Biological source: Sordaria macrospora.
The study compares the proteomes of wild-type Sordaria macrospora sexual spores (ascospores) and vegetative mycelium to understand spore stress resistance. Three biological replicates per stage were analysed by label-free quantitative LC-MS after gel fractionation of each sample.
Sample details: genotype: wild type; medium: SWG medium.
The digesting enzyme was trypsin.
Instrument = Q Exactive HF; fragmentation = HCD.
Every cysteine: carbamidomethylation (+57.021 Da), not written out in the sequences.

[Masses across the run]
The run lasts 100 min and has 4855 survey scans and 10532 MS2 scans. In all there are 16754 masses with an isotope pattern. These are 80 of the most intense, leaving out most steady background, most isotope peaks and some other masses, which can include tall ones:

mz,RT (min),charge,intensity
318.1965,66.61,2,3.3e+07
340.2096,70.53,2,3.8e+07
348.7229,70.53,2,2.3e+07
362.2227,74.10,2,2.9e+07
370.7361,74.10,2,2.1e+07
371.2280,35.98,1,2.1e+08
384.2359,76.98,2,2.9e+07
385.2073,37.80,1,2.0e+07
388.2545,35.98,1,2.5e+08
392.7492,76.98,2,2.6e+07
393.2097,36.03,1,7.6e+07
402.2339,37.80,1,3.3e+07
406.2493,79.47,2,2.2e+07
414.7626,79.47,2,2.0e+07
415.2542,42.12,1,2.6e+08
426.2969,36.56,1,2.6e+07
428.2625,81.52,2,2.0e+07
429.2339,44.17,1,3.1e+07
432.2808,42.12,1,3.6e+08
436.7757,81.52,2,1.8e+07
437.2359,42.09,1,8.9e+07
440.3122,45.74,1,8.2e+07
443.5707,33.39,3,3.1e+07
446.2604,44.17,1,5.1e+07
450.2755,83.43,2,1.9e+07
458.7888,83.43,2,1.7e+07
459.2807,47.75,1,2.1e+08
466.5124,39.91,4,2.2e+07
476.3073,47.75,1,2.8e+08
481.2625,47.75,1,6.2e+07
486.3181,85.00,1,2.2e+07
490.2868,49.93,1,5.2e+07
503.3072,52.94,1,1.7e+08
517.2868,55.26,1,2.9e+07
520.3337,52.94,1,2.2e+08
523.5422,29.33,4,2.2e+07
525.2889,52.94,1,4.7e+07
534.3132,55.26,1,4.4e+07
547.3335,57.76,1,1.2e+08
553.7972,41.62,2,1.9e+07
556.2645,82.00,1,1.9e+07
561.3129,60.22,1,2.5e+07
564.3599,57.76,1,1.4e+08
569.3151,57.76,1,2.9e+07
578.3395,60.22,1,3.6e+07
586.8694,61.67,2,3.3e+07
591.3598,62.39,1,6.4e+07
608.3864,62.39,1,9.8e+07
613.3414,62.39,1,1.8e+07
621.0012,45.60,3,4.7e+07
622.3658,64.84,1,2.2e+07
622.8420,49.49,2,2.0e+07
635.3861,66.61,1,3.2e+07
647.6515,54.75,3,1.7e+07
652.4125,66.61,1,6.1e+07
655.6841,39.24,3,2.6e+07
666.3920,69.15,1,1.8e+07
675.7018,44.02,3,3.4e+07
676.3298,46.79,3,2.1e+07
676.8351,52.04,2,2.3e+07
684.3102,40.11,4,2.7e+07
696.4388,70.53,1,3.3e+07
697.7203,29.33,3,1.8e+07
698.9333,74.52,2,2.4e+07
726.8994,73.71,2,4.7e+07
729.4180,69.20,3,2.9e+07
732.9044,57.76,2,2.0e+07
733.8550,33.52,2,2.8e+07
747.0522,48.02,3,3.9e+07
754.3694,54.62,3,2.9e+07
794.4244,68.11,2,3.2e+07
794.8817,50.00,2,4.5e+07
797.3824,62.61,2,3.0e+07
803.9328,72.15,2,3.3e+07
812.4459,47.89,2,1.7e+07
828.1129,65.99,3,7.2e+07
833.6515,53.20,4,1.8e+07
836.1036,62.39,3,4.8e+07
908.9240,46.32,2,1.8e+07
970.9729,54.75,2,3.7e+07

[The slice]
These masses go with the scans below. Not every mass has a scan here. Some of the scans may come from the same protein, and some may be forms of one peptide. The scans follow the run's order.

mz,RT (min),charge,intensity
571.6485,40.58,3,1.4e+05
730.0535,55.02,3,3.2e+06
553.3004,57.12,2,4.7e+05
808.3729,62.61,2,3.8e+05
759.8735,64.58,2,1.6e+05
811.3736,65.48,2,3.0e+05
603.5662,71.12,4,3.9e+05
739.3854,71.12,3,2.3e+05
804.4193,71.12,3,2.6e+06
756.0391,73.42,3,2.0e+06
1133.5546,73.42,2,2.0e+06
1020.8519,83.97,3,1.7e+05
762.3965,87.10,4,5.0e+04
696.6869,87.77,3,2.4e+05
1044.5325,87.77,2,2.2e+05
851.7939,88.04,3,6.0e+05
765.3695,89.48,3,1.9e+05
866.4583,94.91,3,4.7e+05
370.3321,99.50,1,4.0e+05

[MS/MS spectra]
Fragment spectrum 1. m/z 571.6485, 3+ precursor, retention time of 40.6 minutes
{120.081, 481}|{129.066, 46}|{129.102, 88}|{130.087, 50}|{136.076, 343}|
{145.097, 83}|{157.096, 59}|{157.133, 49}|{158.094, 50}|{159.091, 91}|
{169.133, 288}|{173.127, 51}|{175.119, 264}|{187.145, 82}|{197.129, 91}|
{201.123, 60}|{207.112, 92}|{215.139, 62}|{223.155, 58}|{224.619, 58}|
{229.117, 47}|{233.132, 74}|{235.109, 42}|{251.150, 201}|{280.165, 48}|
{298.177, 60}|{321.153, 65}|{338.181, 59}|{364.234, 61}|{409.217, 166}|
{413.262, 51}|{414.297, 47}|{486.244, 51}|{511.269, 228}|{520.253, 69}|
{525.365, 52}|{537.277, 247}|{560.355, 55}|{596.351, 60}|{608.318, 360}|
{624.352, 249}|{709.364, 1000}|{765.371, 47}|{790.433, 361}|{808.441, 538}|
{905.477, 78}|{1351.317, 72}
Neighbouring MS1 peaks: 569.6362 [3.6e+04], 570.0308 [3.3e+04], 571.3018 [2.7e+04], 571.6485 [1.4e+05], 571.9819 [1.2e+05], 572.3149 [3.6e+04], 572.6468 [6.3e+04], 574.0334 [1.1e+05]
Peak identities: 175.119 is y1 +R, 338.181 is y2 +Y, 409.217 is y3 +A, 537.277 is y4 +Q, 608.318 is y5 +A, 709.364 is y6 +T, 511.269 is b4, 624.352 is b5 +L, 808.441 is b7 +PS, 905.477 is b8 +P, 158.094 is y1-NH3, 321.153 is y2-NH3, 520.253 is y4-NH3, 197.129 is b2-CH4SO, 560.355 is b5-CH4SO, 790.433 is b7-H2O, 233.132 is a2, 173.127 is VT-CO internal, 201.123 is VT internal, 207.112 is AY-CO internal, 223.155 is LH-CO internal, 235.109 is AY internal, 251.150 is LH internal, 280.165 is LPS-H2O internal, 298.177 is LPS internal, 364.234 is ILH internal, 136.076 is imm Y
Best hit: M[Oxidation]ILHLPSPVTAQAYR 0.99
From: Elongation factor 2 (SMACR_00852, A0A8S9A7J5)

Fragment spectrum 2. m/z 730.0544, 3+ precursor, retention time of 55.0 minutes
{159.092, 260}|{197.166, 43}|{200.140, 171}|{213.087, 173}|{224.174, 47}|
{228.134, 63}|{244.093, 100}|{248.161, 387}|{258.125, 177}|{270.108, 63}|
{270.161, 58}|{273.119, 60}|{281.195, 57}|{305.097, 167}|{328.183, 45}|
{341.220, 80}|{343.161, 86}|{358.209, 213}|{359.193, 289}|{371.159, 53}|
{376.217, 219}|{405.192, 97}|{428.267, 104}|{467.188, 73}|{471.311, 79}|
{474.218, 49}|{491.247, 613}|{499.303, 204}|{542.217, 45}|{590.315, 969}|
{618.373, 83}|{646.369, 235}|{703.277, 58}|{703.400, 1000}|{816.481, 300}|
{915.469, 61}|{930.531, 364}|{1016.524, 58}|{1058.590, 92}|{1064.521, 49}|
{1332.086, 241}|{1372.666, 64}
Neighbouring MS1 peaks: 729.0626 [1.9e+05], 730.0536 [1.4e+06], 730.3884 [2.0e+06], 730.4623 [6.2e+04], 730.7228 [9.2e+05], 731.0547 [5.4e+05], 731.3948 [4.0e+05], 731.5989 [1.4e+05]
Peak identities: 248.161 is y2 +TK, 376.217 is y3 +Q, 491.247 is y4 +D, 590.315 is y5 +V, 816.481 is y7 +LL, 930.531 is y8 +N, 1058.590 is y10 +GA, 428.267 is b3 +KIW, 499.303 is b4 +A, 646.369 is b5 +F, 703.400 is b6 +G, 915.469 is b8 +PD, 1016.524 is b9 +T, 1372.666 is b13, 358.209 is y3-H2O, 359.193 is y3-NH3, 474.218 is y4-NH3, 224.174 is b2-H2O, 471.311 is a4, 618.373 is a5, 200.140 is NL-CO internal, 213.087 is PD internal, 228.134 is NL internal, 244.093 is DQ internal, 258.125 is WA internal, 270.108 is GPD internal, 273.119 is TNG internal, 341.220 is NLL internal, 343.161 is VDQ internal, 371.159 is GPDT internal, 405.192 is WAF internal, 159.092 is imm W
Best hit: KIWAFGPDTNGANLLVDQTK 0.99
From: Elongation factor 2 (SMACR_00852, A0A8S9A7J5)

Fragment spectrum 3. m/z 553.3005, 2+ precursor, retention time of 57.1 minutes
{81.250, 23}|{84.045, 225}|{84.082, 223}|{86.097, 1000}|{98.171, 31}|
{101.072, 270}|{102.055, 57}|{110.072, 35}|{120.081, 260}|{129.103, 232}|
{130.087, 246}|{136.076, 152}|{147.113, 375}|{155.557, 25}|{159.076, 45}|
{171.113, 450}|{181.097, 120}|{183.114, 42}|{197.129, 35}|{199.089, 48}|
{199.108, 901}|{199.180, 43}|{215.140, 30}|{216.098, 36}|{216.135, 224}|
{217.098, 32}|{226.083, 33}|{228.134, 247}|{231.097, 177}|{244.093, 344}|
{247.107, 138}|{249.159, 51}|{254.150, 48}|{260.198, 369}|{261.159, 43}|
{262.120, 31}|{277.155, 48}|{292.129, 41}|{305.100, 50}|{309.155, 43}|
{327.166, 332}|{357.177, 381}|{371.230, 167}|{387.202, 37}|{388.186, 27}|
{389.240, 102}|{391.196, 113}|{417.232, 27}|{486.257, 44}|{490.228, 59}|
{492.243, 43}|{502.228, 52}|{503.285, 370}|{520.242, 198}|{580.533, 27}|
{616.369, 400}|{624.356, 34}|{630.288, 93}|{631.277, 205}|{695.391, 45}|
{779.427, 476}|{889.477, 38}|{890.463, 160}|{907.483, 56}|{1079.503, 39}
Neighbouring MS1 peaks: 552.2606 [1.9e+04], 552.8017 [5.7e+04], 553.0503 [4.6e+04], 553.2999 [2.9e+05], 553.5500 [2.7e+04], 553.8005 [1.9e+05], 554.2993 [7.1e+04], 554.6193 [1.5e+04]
Peak identities: 147.113 is y1 +K, 260.198 is y2 +I, 389.240 is y3 +E, 503.285 is y4 +N, 616.369 is y5 +L, 779.427 is y6 +Y, 907.483 is y7 +Q, 199.108 is b2 +[Formyl]-AV, 327.166 is b3 +Q, 490.228 is b4 +Y, 129.103 is y1-H2O, 130.087 is y1-NH3, 371.230 is y3-H2O, 486.257 is y4-NH3, 889.477 is y7-H2O, 890.463 is y7-NH3, 181.097 is b2-H2O, 309.155 is b3-H2O, 171.113 is a2, 216.098 is NE-CO internal, 226.083 is NE-H2O internal, 228.134 is VQ internal, 244.093 is NE internal, 249.159 is YL-CO internal, 277.155 is YL internal, 292.129 is QY internal, 357.177 is LNE internal, 391.196 is VQY internal, 520.242 is YLNE internal, 84.045 is imm E-H2O, 84.082 is imm K-NH3, 86.097 is imm L/I, 101.072 is imm Q, 102.055 is imm E, 136.076 is imm Y
Best hit: [Formyl]-AVQYLNEIK 0.85
From: Elongation factor 2 (SMACR_00852, A0A8S9A7J5)

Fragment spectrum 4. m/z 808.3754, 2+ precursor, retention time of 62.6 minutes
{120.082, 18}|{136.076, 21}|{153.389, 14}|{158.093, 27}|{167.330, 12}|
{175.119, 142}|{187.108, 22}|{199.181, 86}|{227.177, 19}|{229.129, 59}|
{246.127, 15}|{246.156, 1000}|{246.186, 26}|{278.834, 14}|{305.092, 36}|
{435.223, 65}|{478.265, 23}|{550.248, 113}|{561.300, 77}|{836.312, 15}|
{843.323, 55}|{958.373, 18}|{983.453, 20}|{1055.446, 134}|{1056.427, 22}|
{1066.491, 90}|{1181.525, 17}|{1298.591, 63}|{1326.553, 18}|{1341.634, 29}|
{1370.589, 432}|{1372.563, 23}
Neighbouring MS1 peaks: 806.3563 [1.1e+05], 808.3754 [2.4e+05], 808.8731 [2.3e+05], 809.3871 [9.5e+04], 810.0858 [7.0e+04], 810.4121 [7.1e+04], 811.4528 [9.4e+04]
Peak identities: 175.119 is y1 +R, 246.156 is y2 +A, 561.300 is y5 +VTD, 1066.491 is y9, 1181.525 is y10 +D, 227.177 is b2 +IL, 435.223 is b4 +AD[Cation:Na], 550.248 is b5 +D, 1055.446 is b9, 1370.589 is b12 +VTD, 158.093 is y1-NH3, 229.129 is y2-NH3, 199.181 is a2, 120.082 is imm F
Best hit: ILADDFGWDVTDAR plus a sodium ion in place of a proton (+21.982 Da), site not determined 0.40
From: Elongation factor 2 (SMACR_00852, A0A8S9A7J5), if the peptide is right

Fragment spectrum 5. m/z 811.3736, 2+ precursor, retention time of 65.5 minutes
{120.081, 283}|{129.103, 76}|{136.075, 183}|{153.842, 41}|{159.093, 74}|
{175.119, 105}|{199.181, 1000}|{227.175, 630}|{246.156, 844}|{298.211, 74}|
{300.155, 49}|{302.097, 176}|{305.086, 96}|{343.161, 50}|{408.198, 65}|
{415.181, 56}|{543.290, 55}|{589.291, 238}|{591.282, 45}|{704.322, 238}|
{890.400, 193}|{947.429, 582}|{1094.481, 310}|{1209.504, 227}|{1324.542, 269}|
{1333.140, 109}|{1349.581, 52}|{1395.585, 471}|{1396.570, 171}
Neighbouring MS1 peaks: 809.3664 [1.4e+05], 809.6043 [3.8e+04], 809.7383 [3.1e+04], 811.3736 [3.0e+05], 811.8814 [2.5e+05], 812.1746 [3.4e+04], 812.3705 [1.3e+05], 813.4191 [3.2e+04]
Peak identities: 175.119 is y1 +R, 246.156 is y2 +A, 589.291 is y5 +VT[Formyl]D, 704.322 is y6 +D, 890.400 is y7 +W, 947.429 is y8 +G, 1094.481 is y9 +F, 1209.504 is y10 +D, 1324.542 is y11 +D, 1395.585 is y12 +A, 227.175 is b2 +IL, 298.211 is b3 +A, 199.181 is a2, 300.155 is LAD internal, 302.097 is ADD internal, 415.181 is LADD internal, 120.081 is imm F, 159.093 is imm W
Best hit: ILADDFGWDVT[Formyl]DAR 0.85
From: Elongation factor 2 (SMACR_00852, A0A8S9A7J5)

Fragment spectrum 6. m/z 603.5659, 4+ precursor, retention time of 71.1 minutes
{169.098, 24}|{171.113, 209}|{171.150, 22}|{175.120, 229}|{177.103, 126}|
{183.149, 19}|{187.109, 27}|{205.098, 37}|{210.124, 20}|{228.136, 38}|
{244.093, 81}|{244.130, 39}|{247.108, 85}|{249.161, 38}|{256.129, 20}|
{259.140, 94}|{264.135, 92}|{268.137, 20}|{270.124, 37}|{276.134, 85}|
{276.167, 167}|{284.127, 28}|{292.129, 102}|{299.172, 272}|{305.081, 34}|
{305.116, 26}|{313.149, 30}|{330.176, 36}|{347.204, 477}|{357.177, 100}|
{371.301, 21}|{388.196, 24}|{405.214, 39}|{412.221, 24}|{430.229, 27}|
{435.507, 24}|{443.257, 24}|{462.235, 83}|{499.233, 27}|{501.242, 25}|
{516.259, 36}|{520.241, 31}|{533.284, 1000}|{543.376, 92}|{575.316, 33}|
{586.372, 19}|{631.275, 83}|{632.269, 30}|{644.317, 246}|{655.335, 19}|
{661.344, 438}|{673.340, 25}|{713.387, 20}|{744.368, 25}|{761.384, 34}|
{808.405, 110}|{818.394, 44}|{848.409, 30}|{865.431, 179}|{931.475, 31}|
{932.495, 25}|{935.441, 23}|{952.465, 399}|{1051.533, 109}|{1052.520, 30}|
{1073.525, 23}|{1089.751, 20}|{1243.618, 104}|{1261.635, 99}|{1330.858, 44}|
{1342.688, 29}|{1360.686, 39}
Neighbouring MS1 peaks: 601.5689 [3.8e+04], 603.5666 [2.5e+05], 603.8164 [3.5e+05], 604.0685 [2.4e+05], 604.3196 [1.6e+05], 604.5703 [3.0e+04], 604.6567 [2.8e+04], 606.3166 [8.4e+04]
Peak identities: 175.120 is y1 +R, 276.167 is y2 +T, 347.204 is y3 +A, 533.284 is y4 +W, 661.344 is y5 +Q, 808.405 is y6 +F, 865.431 is y7 +G, 952.465 is y8 +S, 1051.533 is y9 +V, 171.113 is b2 +AV, 299.172 is b3 +Q, 462.235 is b4 +Y, 575.316 is b5 +L, 1261.635 is b11, 259.140 is y2-NH3, 330.176 is y3-NH3, 516.259 is y4-NH3, 644.317 is y5-NH3, 848.409 is y7-NH3, 935.441 is y8-NH3, 1342.688 is b12-H2O, 169.098 is SV-H2O internal, 177.103 is GF-CO internal, 187.109 is SV internal, 205.098 is GF internal, 228.136 is VQ internal, 244.093 is NE internal, 244.130 is KD internal, 264.135 is QY-CO internal, 276.134 is FQ internal, 292.129 is QY internal, 357.177 is LNE internal, 405.214 is QYL internal, 430.229 is KDSV internal, 520.241 is YLNE internal
Best hit: AVQYLNEIKDSVVSGFQWATR 0.99
From: Elongation factor 2 (SMACR_00852, A0A8S9A7J5)

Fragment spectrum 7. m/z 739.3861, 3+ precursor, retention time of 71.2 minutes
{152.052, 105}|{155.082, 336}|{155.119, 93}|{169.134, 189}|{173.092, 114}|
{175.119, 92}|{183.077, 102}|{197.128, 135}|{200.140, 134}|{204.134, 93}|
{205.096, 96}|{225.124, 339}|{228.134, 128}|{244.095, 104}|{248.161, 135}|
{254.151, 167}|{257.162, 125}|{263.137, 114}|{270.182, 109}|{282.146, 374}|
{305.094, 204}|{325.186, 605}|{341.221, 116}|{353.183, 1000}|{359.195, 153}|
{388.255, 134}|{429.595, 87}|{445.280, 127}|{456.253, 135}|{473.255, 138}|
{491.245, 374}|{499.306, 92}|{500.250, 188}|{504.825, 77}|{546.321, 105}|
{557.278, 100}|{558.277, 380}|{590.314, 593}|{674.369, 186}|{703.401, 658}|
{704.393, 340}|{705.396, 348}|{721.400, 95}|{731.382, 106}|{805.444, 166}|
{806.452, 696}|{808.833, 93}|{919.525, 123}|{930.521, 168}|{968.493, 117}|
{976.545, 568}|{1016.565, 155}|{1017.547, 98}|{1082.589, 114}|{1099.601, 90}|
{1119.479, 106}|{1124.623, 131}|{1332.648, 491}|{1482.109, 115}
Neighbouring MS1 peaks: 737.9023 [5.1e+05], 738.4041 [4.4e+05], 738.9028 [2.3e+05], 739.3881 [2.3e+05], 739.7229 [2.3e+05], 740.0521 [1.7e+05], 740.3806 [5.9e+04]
Peak identities: 248.161 is y2 +TK, 491.245 is y4 +DQ, 590.314 is y5 +V, 703.401 is y6 +L, 930.521 is y8 +NL, 270.182 is b2 +[Formyl]-KI, 456.253 is b3 +W, 674.369 is b5 +AF, 731.382 is b6 +G, 359.195 is y3-NH3
Best hit: [Formyl]-KIWAFGPDTNGANLLVDQTK 0.25; else K[Formyl]IWAFGPDTNGANLLVDQTK 0.10
From: Elongation factor 2 (SMACR_00852, A0A8S9A7J5), if the peptide is right

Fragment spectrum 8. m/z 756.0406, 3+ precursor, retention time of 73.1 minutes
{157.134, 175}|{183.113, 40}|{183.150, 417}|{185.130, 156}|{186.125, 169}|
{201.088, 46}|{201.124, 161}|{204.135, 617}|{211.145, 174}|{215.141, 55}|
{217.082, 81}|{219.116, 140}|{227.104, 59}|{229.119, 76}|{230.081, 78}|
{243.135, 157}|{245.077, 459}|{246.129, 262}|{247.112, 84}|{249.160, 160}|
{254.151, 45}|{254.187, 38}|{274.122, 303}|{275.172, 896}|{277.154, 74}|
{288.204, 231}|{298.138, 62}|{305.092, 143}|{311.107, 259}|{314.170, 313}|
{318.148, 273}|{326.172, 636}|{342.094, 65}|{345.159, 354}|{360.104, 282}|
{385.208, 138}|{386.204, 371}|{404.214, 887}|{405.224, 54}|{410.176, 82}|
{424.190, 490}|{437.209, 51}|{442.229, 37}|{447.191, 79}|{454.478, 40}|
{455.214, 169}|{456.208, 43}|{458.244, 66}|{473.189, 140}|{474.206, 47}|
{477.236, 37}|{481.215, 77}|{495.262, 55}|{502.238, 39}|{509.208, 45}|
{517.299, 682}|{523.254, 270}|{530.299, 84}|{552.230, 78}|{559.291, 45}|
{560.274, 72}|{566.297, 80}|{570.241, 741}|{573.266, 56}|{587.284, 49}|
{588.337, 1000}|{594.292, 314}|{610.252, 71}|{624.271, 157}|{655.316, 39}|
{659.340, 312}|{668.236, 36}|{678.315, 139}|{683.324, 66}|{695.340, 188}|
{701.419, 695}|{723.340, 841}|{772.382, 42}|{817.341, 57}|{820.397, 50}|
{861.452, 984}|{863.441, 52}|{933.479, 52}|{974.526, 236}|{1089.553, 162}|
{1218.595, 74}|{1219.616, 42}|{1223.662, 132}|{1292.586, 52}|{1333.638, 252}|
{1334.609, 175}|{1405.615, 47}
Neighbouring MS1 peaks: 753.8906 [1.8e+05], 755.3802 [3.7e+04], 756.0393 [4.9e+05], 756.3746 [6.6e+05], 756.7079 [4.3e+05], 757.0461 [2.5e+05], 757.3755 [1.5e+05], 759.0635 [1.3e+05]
Peak identities: 204.135 is y2 +GK, 275.172 is y3 +A, 404.214 is y4 +E, 517.299 is y5 +I, 588.337 is y6 +A, 701.419 is y7 +L, 861.452 is y8 +C, 974.526 is y9 +L, 1089.553 is y10 +D, 1218.595 is y11 +E, 1333.638 is y12 +D, 772.382 is y14²⁺ +PL, 277.154 is b2 +LY, 424.190 is b3 +M[Oxidation], 523.254 is b4 +V, 594.292 is b5 +A, 723.340 is b6 +E, 820.397 is b7 +P, 933.479 is b8 +L, 1292.586 is b11 +DED, 186.125 is y2-H2O, 386.204 is y4-H2O, 530.299 is b5-CH4SO, 659.340 is b6-CH4SO, 249.160 is a2, 495.262 is a4, 566.297 is a5, 695.340 is a6, 157.134 is LA-CO internal, 183.150 is PL-CO internal, 185.130 is LA internal, 201.088 is AE internal, 201.124 is LD-CO internal, 211.145 is PL internal, 215.141 is IE-CO internal, 217.082 is DE-CO internal, 219.116 is M[Oxidation]V-CO internal, 227.104 is EP internal, 229.119 is LD internal, 243.135 is IE internal, 245.077 is DE internal, 246.129 is LC-CO internal, 247.112 is M[Oxidation]V internal, 274.122 is LC internal, 298.138 is AEP internal, 311.107 is YM[Oxidation] internal, 314.170 is AIE internal, 318.148 is M[Oxidation]VA internal, 326.172 is PLD internal, 342.094 is DED-H2O internal, 345.159 is CLA internal, 360.104 is DED internal, 385.208 is AIEA internal, 410.176 is YM[Oxidation]V internal, 447.191 is M[Oxidation]VAE internal, 455.214 is EPLD internal, 458.244 is LCLA internal, 473.189 is LDED internal, 481.215 is YM[Oxidation]VA internal, 570.241 is PLDED internal, 683.324 is PLDEDL internal
Best hit: LYM[Oxidation]VAEPLDEDLCLAIEAGK 0.99
From: Elongation factor 2 (SMACR_00852, A0A8S9A7J5)

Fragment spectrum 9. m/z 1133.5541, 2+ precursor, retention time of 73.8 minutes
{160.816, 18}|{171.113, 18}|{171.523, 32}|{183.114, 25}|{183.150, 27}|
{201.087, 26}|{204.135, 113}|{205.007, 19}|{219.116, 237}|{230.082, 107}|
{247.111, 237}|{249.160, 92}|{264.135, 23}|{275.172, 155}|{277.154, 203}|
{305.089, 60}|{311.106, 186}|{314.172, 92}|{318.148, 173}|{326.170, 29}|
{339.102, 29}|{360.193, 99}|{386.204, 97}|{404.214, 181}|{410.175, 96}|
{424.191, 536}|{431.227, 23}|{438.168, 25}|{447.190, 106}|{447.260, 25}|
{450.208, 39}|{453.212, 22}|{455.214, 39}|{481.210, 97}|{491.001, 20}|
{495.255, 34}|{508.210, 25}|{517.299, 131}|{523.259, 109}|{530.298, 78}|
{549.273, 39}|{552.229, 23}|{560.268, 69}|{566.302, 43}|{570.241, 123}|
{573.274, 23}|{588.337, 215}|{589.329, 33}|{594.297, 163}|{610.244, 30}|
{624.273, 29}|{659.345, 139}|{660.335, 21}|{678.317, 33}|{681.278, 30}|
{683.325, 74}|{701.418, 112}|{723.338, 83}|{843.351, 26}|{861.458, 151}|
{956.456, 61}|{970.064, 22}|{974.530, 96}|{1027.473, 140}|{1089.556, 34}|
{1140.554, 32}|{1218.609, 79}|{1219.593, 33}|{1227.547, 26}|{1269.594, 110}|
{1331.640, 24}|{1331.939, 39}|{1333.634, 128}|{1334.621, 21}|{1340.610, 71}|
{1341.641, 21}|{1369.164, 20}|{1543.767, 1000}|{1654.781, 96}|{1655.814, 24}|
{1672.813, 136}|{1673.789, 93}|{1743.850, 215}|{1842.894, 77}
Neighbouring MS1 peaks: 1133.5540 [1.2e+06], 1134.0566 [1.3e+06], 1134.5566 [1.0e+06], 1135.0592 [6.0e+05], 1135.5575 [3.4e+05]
Same neutral mass as scan 8, in a different charge state. Shared peaks include that scan's y5, y6, y7, y8, y9, y10, y11 and y12.
Peak identities: 204.135 is y2 +GK, 275.172 is y3 +A, 404.214 is y4 +E, 517.299 is y5 +I, 588.337 is y6 +A, 701.418 is y7 +L, 861.458 is y8 +C, 974.530 is y9 +L, 1089.556 is y10 +D, 1218.609 is y11 +E, 1333.634 is y12 +D, 1543.767 is y14 +PL, 1672.813 is y15 +E, 1743.850 is y16 +A, 277.154 is b2 +LY, 424.191 is b3 +M[Oxidation], 523.259 is b4 +V, 594.297 is b5 +A, 723.338 is b6 +E, 386.204 is y4-H2O, 360.193 is b3-CH4SO, 530.298 is b5-CH4SO, 659.345 is b6-CH4SO, 249.160 is a2, 566.302 is a5, 171.113 is VA internal, 201.087 is AE internal, 219.116 is M[Oxidation]V-CO internal, 247.111 is M[Oxidation]V internal, 311.106 is YM[Oxidation] internal, 314.172 is AIE internal, 318.148 is M[Oxidation]VA internal, 326.170 is PLD internal, 410.175 is YM[Oxidation]V internal, 447.190 is M[Oxidation]VAE internal, 455.214 is EPLD internal, 481.210 is YM[Oxidation]VA internal, 570.241 is PLDED internal, 683.325 is PLDEDL internal
Best hit: LYM[Oxidation]VAEPLDEDLCLAIEAGK 0.99
From: Elongation factor 2 (SMACR_00852, A0A8S9A7J5)

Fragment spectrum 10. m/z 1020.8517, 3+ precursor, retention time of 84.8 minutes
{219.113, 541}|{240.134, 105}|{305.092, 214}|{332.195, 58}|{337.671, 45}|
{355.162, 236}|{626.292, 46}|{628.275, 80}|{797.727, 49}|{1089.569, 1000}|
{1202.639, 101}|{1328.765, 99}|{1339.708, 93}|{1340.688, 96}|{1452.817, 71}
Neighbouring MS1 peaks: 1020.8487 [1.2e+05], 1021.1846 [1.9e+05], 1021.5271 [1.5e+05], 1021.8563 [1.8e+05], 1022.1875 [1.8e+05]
Peak identities: 1089.569 is y10, 1202.639 is y11 +L, 1339.708 is y12 +H, 1452.817 is y13 +L, 219.113 is b2 +AF, 332.195 is b3 +L, 240.134 is PAA internal, 355.162 is PAAD internal, 628.275 is PAADCL internal
Best hit: AFLPAADCLLEM[Oxidation]M[Oxidation]ILHLPSPVTAQAYR 0.60
From: Elongation factor 2 (SMACR_00852, A0A8S9A7J5), if the peptide is right

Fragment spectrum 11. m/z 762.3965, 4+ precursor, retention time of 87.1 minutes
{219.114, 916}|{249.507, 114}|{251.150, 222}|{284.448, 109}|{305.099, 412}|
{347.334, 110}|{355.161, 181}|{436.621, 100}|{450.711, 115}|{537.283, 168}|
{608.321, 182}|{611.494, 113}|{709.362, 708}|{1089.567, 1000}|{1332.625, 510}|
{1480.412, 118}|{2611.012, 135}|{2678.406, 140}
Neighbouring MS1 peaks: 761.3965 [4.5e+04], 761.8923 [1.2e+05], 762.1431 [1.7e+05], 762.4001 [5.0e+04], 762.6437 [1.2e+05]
Peak identities: 537.283 is y4, 608.321 is y5 +A, 709.362 is y6 +T, 1089.567 is y10, 219.114 is b2 +AF, 1332.625 is b12, 251.150 is LH internal, 355.161 is PAAD internal
Best hit: AFLPAADCLLEMM[Oxidation]ILHLPSPVTAQAYR picked at isotope +2 0.30; else AFLPAADCLLEM[Oxidation]MILHLPSPVTAQAYR picked at isotope +2 0.30
From: Elongation factor 2 (SMACR_00852, A0A8S9A7J5), if the peptide is right

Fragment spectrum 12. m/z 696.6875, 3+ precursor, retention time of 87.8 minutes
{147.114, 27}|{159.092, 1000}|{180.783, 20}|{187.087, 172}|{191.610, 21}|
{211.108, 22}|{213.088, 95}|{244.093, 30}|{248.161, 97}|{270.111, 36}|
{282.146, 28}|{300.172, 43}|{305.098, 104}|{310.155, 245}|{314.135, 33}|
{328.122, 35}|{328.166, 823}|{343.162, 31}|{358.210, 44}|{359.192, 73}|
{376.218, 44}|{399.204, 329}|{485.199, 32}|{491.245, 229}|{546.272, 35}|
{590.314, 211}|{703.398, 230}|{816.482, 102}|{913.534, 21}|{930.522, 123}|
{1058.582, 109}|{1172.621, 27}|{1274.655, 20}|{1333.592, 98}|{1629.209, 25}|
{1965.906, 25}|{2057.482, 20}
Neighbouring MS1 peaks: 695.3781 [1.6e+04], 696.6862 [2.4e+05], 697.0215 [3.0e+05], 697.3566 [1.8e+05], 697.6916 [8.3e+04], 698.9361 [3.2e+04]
Compared with scan 2, this peptide measures about 100.10 Da lighter. Shared peaks include that scan's y2, y3, y4, y5, y7, y8 and y10. Moved by the same mass: that scan's b3 to 328.166 (b2 here), b4 to 399.204 (b3 here), b5 to 546.272 (b4 here).
Peak identities: 147.114 is y1 +K, 248.161 is y2 +T, 376.218 is y3 +Q, 491.245 is y4 +D, 590.314 is y5 +V, 703.398 is y6 +L, 816.482 is y7 +L, 930.522 is y8 +N, 1058.582 is y10 +GA, 1172.621 is y11 +N, 328.166 is b2 +[Formyl]-IW, 399.204 is b3 +A, 546.272 is b4 +F, 358.210 is y3-H2O, 359.192 is y3-NH3, 310.155 is b2-H2O, 300.172 is a2, 213.088 is PD internal, 244.093 is DQ internal, 270.111 is GPD internal, 314.135 is PDT internal, 343.162 is VDQ internal, 485.199 is PDTNG internal, 159.092 is imm W
Best hit: [Formyl]-IWAFGPDTNGANLLVDQTK 0.85
From: Elongation factor 2 (SMACR_00852, A0A8S9A7J5)

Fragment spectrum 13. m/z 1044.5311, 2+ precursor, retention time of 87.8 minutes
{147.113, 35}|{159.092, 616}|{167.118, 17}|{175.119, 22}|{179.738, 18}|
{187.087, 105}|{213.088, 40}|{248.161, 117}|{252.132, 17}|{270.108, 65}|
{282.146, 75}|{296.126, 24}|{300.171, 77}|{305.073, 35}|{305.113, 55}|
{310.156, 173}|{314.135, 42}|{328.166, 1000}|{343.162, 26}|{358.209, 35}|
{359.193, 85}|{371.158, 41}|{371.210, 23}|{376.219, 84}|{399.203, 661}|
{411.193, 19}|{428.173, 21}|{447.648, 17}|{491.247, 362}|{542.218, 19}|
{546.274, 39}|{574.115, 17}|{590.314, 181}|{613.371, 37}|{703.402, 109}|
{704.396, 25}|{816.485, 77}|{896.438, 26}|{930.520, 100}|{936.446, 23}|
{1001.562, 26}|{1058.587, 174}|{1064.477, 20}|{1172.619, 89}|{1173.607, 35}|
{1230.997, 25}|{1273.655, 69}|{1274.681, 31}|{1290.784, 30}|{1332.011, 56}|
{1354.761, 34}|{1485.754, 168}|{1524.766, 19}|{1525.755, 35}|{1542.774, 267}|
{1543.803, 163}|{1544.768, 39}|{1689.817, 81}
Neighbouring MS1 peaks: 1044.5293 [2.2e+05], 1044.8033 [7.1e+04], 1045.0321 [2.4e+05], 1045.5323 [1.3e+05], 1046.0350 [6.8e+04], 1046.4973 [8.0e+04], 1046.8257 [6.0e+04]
Same neutral mass as scan 12, at another charge and at about the same time. Shared peaks include scan 12's y3, y4, y5, y6, y7, y8, y10 and y11.
Peak identities: 147.113 is y1 +K, 248.161 is y2 +T, 376.219 is y3 +Q, 491.247 is y4 +D, 590.314 is y5 +V, 703.402 is y6 +L, 816.485 is y7 +L, 930.520 is y8 +N, 1001.562 is y9 +A, 1058.587 is y10 +G, 1172.619 is y11 +N, 1273.655 is y12 +T, 1485.754 is y14 +PD, 1542.774 is y15 +G, 1689.817 is y16 +F, 328.166 is b2 +[Formyl]-IW, 399.203 is b3 +A, 546.274 is b4 +F, 358.209 is y3-H2O, 359.193 is y3-NH3, 1524.766 is y15-H2O, 1525.755 is y15-NH3, 310.156 is b2-H2O, 300.171 is a2, 371.210 is a3, 213.088 is PD internal, 270.108 is GPD internal, 296.126 is PDT-H2O internal, 314.135 is PDT internal, 343.162 is VDQ internal, 371.158 is GPDT internal, 159.092 is imm W
Best hit: [Formyl]-IWAFGPDTNGANLLVDQTK 0.85
From: Elongation factor 2 (SMACR_00852, A0A8S9A7J5)

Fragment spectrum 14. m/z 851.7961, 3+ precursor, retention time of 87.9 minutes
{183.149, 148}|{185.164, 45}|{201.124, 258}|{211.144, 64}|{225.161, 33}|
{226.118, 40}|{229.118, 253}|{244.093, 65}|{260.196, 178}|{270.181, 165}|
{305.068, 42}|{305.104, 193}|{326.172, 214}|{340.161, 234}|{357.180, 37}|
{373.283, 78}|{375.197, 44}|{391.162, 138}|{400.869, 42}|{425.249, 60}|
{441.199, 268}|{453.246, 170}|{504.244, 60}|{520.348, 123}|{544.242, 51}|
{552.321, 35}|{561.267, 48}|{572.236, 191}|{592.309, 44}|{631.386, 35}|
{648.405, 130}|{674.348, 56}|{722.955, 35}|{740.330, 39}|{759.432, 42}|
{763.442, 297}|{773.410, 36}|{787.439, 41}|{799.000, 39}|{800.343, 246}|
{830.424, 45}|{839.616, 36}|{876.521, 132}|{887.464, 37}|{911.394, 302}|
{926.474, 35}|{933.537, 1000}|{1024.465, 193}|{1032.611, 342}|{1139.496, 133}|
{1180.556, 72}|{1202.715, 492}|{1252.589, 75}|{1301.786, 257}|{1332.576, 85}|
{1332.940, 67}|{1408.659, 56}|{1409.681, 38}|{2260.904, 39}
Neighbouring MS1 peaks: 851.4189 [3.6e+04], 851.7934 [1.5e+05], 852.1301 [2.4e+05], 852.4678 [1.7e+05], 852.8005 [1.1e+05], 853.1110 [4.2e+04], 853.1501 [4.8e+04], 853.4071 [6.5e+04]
Peak identities: 260.196 is y2 +LK, 373.283 is y3 +L, 520.348 is y4 +F, 648.405 is y5 +Q, 763.442 is y6 +D, 876.521 is y7 +I, 933.537 is y8 +G, 1032.611 is y9 +V, 1202.715 is y11 +GL, 1301.786 is y12 +V, 229.118 is b2 +VE, 326.172 is b3 +P, 800.343 is b7, 1139.496 is b11, 1252.589 is b12 +I, 1408.659 is b14 +VG, 631.386 is y5-NH3, 201.124 is a2, 183.149 is PI-CO internal, 211.144 is PI internal, 226.118 is PAG internal, 244.093 is DQ internal, 270.181 is IVG internal, 340.161 is PAGN internal, 391.162 is DQF internal, 441.199 is PIDD internal, 453.246 is PAGNI internal, 504.244 is IDQF internal, 572.236 is PIDDM internal
Best hit: VEPIDDMPAGNIVGLVGIDQFLLK 0.99
From: Elongation factor 2 (SMACR_00852, A0A8S9A7J5)

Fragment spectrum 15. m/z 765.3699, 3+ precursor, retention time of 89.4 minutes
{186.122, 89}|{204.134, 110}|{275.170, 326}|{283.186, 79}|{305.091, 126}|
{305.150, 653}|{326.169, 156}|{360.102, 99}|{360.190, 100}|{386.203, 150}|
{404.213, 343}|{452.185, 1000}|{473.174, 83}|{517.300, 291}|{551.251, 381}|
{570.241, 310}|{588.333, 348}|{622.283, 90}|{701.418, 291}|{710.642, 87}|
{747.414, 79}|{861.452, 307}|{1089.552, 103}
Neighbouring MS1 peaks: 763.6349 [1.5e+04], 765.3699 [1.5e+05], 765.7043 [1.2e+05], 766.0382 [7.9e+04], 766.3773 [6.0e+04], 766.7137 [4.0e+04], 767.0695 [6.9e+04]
Relative to scan 8, this peptide measures about 27.99 Da heavier. Recurring here: scan 8's y2, y3, y4, y5, y6, y7, y8 and y10. Shifted by that mass: that scan's b2 to 305.150, b3 to 452.185, b4 to 551.251, b5 to 622.283.
Peak identities: 204.134 is y2 +GK, 275.170 is y3 +A, 404.213 is y4 +E, 517.300 is y5 +I, 588.333 is y6 +A, 701.418 is y7 +L, 861.452 is y8 +C, 1089.552 is y10 +DL, 305.150 is b2 +[Formyl]-LY, 452.185 is b3 +M[Oxidation], 551.251 is b4 +V, 622.283 is b5 +A, 186.122 is y2-H2O, 386.203 is y4-H2O, 326.169 is PLD internal, 360.102 is DED internal, 570.241 is PLDED internal
Best hit: [Formyl]-LYM[Oxidation]VAEPLDEDLCLAIEAGK 0.90
From: Elongation factor 2 (SMACR_00852, A0A8S9A7J5)

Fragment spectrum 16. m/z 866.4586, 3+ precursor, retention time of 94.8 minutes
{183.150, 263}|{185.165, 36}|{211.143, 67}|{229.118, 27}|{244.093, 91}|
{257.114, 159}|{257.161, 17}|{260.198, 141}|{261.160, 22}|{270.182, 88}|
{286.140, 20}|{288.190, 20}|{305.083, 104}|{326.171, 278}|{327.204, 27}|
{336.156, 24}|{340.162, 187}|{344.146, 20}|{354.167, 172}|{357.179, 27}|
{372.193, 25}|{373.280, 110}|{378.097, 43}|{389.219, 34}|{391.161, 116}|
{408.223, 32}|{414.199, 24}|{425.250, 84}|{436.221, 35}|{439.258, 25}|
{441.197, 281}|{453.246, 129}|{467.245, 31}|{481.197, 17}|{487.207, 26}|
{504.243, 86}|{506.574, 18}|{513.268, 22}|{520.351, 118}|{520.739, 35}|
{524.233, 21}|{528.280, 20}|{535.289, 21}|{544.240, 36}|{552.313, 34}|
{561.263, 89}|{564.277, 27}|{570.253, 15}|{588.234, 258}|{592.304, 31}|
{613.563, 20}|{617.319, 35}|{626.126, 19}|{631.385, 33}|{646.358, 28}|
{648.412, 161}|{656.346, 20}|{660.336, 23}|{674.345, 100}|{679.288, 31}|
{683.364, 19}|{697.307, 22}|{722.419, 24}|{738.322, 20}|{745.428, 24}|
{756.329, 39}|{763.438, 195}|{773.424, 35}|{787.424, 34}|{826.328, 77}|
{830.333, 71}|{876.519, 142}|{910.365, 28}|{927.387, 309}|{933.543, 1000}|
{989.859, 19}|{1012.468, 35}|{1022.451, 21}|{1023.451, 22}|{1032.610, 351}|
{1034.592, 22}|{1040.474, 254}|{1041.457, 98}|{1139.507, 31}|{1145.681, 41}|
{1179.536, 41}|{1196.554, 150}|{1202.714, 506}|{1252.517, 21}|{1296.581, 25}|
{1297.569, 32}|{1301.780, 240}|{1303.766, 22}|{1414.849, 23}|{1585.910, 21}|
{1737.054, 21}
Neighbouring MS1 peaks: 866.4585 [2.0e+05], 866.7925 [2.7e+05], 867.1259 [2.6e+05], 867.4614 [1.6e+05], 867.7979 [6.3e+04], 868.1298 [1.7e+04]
Relative to scan 14, this peptide measures about 43.99 Da heavier. Recurring here: scan 14's y4, y5, y6, y7, y8, y9, y11 and y12. Shifted by that mass: scan 14's b12 to 1296.581.
Peak identities: 260.198 is y2 +LK, 373.280 is y3 +L, 520.351 is y4 +F, 648.412 is y5 +Q, 763.438 is y6 +D, 876.519 is y7 +I, 933.543 is y8 +G, 1032.610 is y9 +V, 1145.681 is y10 +L, 1202.714 is y11 +G, 1301.780 is y12 +V, 1414.849 is y13 +I, 1585.910 is y15 +GN, 257.114 is b2 +[Formyl]-VE, 354.167 is b3 +P, 467.245 is b4 +I, 697.307 is b6 +DD, 1296.581 is b12, 631.385 is y5-NH3, 745.428 is y6-H2O, 336.156 is b3-H2O, 679.288 is b6-H2O, 826.328 is b7-H2O, 229.118 is a2, 326.171 is a3, 439.258 is a4, 183.150 is PI-CO internal, 211.143 is PI internal, 244.093 is DQ internal, 261.160 is FL internal, 270.182 is IVG internal, 286.140 is GID internal, 327.204 is NIV internal, 340.162 is PAGN internal, 344.146 is IDD internal, 357.179 is IDQ internal, 378.097 is DDM[Oxidation] internal, 389.219 is QFL internal, 391.161 is DQF internal, 414.199 is GIDQ internal, 441.197 is PIDD internal, 453.246 is PAGNI internal, 504.243 is IDQF internal, 552.313 is PAGNIV internal, 588.234 is PIDDM[Oxidation] internal
Best hit: [Formyl]-VEPIDDM[Oxidation]PAGNIVGLVGIDQFLLK 0.90
From: Elongation factor 2 (SMACR_00852, A0A8S9A7J5)

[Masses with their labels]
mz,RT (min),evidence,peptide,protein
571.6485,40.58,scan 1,M[Oxidation]ILHLPSPVTAQAYR,Elongation factor 2 (A0A8S9A7J5)
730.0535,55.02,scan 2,KIWAFGPDTNGANLLVDQTK,Elongation factor 2 (A0A8S9A7J5)
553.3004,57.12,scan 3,[Formyl]-AVQYLNEIK,Elongation factor 2 (A0A8S9A7J5)
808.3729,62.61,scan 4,"ILADDFGWDVTDAR and a sodium ion in place of a proton (+21.982 Da), position not fixed by the fragments (only a guess)","Elongation factor 2 (A0A8S9A7J5), if the peptide is right"
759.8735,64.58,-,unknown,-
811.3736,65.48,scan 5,ILADDFGWDVT[Formyl]DAR,Elongation factor 2 (A0A8S9A7J5)
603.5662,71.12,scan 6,AVQYLNEIKDSVVSGFQWATR,Elongation factor 2 (A0A8S9A7J5)
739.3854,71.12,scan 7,[Formyl]-KIWAFGPDTNGANLLVDQTK (only a guess),"Elongation factor 2 (A0A8S9A7J5), if the peptide is right"
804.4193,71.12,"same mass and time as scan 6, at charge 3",AVQYLNEIKDSVVSGFQWATR,Elongation factor 2 (A0A8S9A7J5)
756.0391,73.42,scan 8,LYM[Oxidation]VAEPLDEDLCLAIEAGK,Elongation factor 2 (A0A8S9A7J5)
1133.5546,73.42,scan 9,LYM[Oxidation]VAEPLDEDLCLAIEAGK,Elongation factor 2 (A0A8S9A7J5)
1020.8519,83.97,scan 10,AFLPAADCLLEM[Oxidation]M[Oxidation]ILHLPSPVTAQAYR (uncertain),"Elongation factor 2 (A0A8S9A7J5), if the peptide is right"
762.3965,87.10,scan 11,AFLPAADCLLEMM[Oxidation]ILHLPSPVTAQAYR picked at isotope +2 (only a guess),"Elongation factor 2 (A0A8S9A7J5), if the peptide is right"
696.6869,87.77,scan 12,[Formyl]-IWAFGPDTNGANLLVDQTK,Elongation factor 2 (A0A8S9A7J5)
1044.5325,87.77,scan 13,[Formyl]-IWAFGPDTNGANLLVDQTK,Elongation factor 2 (A0A8S9A7J5)
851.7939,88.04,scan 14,VEPIDDMPAGNIVGLVGIDQFLLK,Elongation factor 2 (A0A8S9A7J5)
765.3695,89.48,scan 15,[Formyl]-LYM[Oxidation]VAEPLDEDLCLAIEAGK,Elongation factor 2 (A0A8S9A7J5)
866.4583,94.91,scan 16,[Formyl]-VEPIDDM[Oxidation]PAGNIVGLVGIDQFLLK,Elongation factor 2 (A0A8S9A7J5)
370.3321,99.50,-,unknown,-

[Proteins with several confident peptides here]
- Scans 1, 2, 3, 5, 6, 8, 9, 12, 13, 14, 15 and 16: 8 peptides of Elongation factor 2 (SMACR_00852, A0A8S9A7J5). These scans cover residues 339-353, 443-466, 587-606 and 619-673 of its 844 residues. Scans 4, 7, 10 and 11 may belong here too.